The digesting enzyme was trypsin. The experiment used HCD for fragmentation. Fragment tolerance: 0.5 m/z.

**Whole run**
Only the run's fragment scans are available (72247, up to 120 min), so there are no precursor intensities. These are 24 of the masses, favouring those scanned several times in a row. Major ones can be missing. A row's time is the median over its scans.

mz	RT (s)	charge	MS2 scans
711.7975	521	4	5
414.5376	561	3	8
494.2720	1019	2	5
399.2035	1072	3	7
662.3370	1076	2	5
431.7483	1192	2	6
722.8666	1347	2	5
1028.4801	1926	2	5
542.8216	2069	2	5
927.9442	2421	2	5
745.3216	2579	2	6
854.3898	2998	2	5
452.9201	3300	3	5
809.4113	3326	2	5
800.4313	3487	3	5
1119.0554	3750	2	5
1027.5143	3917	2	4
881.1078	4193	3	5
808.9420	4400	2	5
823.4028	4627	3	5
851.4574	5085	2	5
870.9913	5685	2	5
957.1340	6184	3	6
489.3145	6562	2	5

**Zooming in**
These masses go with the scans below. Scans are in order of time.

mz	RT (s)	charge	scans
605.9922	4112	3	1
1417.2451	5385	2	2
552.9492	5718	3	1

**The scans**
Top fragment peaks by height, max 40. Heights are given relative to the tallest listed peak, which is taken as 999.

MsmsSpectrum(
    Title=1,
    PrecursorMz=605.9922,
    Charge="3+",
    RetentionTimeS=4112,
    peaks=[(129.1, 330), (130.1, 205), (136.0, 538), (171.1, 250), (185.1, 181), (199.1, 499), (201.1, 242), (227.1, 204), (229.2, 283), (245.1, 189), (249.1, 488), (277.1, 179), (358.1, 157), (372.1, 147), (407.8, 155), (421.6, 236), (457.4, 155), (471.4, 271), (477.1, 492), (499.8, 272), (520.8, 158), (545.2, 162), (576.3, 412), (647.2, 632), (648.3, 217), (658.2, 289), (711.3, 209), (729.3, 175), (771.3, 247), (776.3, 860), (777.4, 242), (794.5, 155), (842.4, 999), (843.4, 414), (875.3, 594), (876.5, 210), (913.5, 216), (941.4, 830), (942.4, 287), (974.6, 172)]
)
Peaks accounted for: 477.1 y4; 576.3 y5; 647.2 y6; 776.3 y7; 875.3 y8; 545.2 b4; 658.2 b5; 771.3 b6; 842.4 b7; 421.6 b7²⁺; 941.4 b8; 471.4 b8²⁺; 520.8 b9²⁺; 129.1 y1-H2O; 372.1 y3-H2O; 648.3 y6 13C; 777.4 y7 13C; 843.4 b7 13C; 876.5 y8 13C; 942.4 b8 13C
Proposed peptides: {"(+42.01)-MNKEILAVVEAVSNEK": 0.90}

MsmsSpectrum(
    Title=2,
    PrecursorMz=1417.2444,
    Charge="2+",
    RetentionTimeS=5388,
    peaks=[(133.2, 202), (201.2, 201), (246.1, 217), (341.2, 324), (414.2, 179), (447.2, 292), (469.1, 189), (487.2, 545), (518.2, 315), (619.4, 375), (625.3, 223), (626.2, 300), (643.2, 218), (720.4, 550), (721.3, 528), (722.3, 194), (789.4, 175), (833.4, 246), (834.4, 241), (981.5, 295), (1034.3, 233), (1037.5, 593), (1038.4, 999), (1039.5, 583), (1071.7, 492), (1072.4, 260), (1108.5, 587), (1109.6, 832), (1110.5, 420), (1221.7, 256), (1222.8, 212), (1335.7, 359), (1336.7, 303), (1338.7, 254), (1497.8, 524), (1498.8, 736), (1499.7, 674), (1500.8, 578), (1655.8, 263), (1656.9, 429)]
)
Peaks accounted for: no assignments
Proposed peptides: no peptide assigned

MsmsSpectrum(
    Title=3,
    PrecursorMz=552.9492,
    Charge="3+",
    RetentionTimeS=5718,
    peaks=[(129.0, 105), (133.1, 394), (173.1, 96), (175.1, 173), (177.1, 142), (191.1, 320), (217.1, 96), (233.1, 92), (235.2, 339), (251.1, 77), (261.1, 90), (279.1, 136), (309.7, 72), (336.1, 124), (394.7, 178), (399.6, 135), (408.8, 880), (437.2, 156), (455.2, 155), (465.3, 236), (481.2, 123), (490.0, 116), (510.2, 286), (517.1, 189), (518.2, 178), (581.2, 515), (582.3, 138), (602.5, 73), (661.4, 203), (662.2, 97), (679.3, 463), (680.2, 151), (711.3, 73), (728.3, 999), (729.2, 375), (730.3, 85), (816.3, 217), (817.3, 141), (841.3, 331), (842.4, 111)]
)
Peaks accounted for: 175.1 y1; 510.2 y4; 581.2 y5; 728.3 y6; 841.3 y7; 490.0 y8²⁺; 336.1 b3; 437.2 b4; 679.3 b6; 816.3 b7; 408.8 b7²⁺; 465.3 b8²⁺; 711.3 y6-NH3; 661.4 y11²⁺ or b6-H2O; 582.3 y5 13C; 680.2 b6 13C; 729.2 y6 13C; 817.3 b7 13C; 842.4 y7 13C
Proposed peptides: {"(+27.99)-GIHTLEHLFAGFMR": 0.80}

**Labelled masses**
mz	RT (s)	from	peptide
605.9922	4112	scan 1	(+42.01)-MNKEILAVVEAVSNEK
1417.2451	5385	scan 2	no label
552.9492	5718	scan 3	(+27.99)-GIHTLEHLFAGFMR (uncertain)